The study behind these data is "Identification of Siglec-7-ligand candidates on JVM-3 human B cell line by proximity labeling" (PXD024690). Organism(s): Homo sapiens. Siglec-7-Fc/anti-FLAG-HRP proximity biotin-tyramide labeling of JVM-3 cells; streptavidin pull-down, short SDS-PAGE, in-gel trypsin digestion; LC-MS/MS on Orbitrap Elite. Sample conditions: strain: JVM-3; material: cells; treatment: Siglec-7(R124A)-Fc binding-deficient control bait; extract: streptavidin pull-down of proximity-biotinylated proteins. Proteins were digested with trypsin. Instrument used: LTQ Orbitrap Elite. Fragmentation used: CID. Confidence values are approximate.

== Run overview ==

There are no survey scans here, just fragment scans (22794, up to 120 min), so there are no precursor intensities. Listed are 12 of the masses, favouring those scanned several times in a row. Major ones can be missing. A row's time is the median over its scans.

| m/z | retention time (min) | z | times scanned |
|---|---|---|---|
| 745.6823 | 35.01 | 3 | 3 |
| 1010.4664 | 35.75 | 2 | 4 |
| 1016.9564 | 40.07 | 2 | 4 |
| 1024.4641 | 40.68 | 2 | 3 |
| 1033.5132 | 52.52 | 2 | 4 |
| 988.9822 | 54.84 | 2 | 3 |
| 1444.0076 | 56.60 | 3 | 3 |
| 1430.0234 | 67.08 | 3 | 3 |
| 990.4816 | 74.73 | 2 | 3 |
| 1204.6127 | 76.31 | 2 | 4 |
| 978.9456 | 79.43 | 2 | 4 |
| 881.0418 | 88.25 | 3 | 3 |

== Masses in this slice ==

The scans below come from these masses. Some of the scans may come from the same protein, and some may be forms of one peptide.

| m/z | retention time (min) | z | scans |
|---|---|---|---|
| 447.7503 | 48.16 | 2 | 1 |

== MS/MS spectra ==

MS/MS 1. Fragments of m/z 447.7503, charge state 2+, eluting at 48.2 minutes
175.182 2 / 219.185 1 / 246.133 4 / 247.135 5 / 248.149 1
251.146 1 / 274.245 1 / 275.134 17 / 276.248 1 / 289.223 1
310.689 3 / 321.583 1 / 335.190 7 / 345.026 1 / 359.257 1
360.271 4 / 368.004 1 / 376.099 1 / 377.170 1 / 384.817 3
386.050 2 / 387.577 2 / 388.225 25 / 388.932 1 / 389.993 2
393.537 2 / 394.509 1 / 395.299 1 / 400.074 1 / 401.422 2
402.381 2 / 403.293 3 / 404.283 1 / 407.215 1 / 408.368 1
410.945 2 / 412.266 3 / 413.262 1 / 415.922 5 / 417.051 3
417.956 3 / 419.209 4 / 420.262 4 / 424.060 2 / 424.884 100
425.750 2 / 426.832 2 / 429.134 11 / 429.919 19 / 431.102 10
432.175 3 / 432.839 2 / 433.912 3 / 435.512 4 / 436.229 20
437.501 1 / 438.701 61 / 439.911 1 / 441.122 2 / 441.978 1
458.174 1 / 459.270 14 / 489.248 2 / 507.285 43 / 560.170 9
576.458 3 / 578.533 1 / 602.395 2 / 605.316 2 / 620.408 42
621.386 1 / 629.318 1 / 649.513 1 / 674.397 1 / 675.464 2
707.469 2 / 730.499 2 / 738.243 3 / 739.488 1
Best match: (+27.99)-FVIATSTK 0.90
Source protein: Large ribosomal subunit protein eL6 (RPL6, Q02878)
Assigned peaks: 507.285 = y5 | 388.225 = b3 | 436.229 = y4 | 275.134 = b2 | 459.270 = b4 | 335.190 = y3 | 247.135 = a2 | 419.209 = y4-NH3 | 310.689 = y6++ | 489.248 = y5-H2O | 629.318 = b6-H2O

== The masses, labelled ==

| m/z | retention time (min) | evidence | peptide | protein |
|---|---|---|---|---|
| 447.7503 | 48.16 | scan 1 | (+27.99)-FVIATSTK | RPL6 |